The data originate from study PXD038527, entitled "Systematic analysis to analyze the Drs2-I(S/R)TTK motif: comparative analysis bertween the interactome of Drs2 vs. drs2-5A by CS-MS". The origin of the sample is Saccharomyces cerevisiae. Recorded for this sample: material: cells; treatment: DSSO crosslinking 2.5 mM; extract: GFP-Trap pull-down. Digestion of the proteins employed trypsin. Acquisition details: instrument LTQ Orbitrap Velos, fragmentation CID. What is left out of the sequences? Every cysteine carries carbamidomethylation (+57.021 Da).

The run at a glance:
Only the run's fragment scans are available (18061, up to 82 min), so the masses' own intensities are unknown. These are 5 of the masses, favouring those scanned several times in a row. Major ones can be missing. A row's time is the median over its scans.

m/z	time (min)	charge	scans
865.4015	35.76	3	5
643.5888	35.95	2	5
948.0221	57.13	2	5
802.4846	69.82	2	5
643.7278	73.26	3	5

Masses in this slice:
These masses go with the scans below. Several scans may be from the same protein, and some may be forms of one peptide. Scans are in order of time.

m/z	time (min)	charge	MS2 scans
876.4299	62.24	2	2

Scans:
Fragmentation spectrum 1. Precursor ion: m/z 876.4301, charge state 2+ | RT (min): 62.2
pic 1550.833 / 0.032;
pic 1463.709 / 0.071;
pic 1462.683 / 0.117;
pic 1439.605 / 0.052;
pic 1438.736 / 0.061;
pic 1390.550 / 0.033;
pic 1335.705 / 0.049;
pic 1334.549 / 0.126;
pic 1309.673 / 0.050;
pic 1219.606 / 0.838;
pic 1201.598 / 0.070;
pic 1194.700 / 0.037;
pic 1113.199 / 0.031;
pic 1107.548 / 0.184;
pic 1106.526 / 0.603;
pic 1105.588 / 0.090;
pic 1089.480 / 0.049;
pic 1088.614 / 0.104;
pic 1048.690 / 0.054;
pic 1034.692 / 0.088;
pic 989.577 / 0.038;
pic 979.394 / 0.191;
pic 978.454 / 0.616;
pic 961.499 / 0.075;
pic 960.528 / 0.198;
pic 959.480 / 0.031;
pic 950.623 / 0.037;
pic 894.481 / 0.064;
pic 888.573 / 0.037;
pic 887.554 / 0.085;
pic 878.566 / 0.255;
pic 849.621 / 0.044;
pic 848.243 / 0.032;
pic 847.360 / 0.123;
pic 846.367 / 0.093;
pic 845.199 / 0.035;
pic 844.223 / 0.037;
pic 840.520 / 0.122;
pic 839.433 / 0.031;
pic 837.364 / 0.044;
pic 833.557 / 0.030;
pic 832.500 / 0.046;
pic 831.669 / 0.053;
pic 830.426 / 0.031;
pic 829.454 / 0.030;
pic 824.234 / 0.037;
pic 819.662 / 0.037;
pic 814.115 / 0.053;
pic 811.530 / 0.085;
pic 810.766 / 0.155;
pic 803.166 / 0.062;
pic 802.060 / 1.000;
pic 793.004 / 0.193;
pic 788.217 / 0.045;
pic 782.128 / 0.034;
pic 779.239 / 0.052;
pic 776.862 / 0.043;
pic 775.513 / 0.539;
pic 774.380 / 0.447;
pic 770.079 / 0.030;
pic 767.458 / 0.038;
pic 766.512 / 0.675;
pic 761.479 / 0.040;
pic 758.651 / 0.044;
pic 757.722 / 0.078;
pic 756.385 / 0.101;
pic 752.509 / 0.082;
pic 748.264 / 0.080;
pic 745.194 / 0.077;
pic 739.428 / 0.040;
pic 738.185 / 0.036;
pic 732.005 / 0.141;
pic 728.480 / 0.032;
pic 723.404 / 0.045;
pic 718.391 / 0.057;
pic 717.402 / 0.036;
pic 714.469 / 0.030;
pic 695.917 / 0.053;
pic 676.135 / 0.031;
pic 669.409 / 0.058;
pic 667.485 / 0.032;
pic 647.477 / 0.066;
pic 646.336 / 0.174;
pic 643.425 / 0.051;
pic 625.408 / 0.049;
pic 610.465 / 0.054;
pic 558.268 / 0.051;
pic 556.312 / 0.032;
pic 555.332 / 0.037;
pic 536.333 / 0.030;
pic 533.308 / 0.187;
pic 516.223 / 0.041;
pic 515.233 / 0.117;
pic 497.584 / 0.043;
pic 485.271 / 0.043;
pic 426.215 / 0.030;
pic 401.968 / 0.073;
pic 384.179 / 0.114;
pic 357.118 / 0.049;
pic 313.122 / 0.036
Annotated peaks: y5-H2O = 515.23, y5-NH3 = 516.22, b5 = 558.27, y6 = 646.34, y7-H2O = 756.39, y7 = 774.38, b7-H2O = 847.36, b8 = 978.45, b9-NH3 = 1089.48, b9 = 1106.53, b9 isotope = 1107.55, b10-H2O = 1201.60, b10 = 1219.61, b12 = 1462.68, b12 isotope = 1463.71
Proposed peptides:
1) IVTEDCFLQIDQSAI: 80%

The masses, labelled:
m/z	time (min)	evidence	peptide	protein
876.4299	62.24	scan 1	IVTEDCFLQIDQSAI (uncertain)	PMA1 (or a close relative), if the peptide is right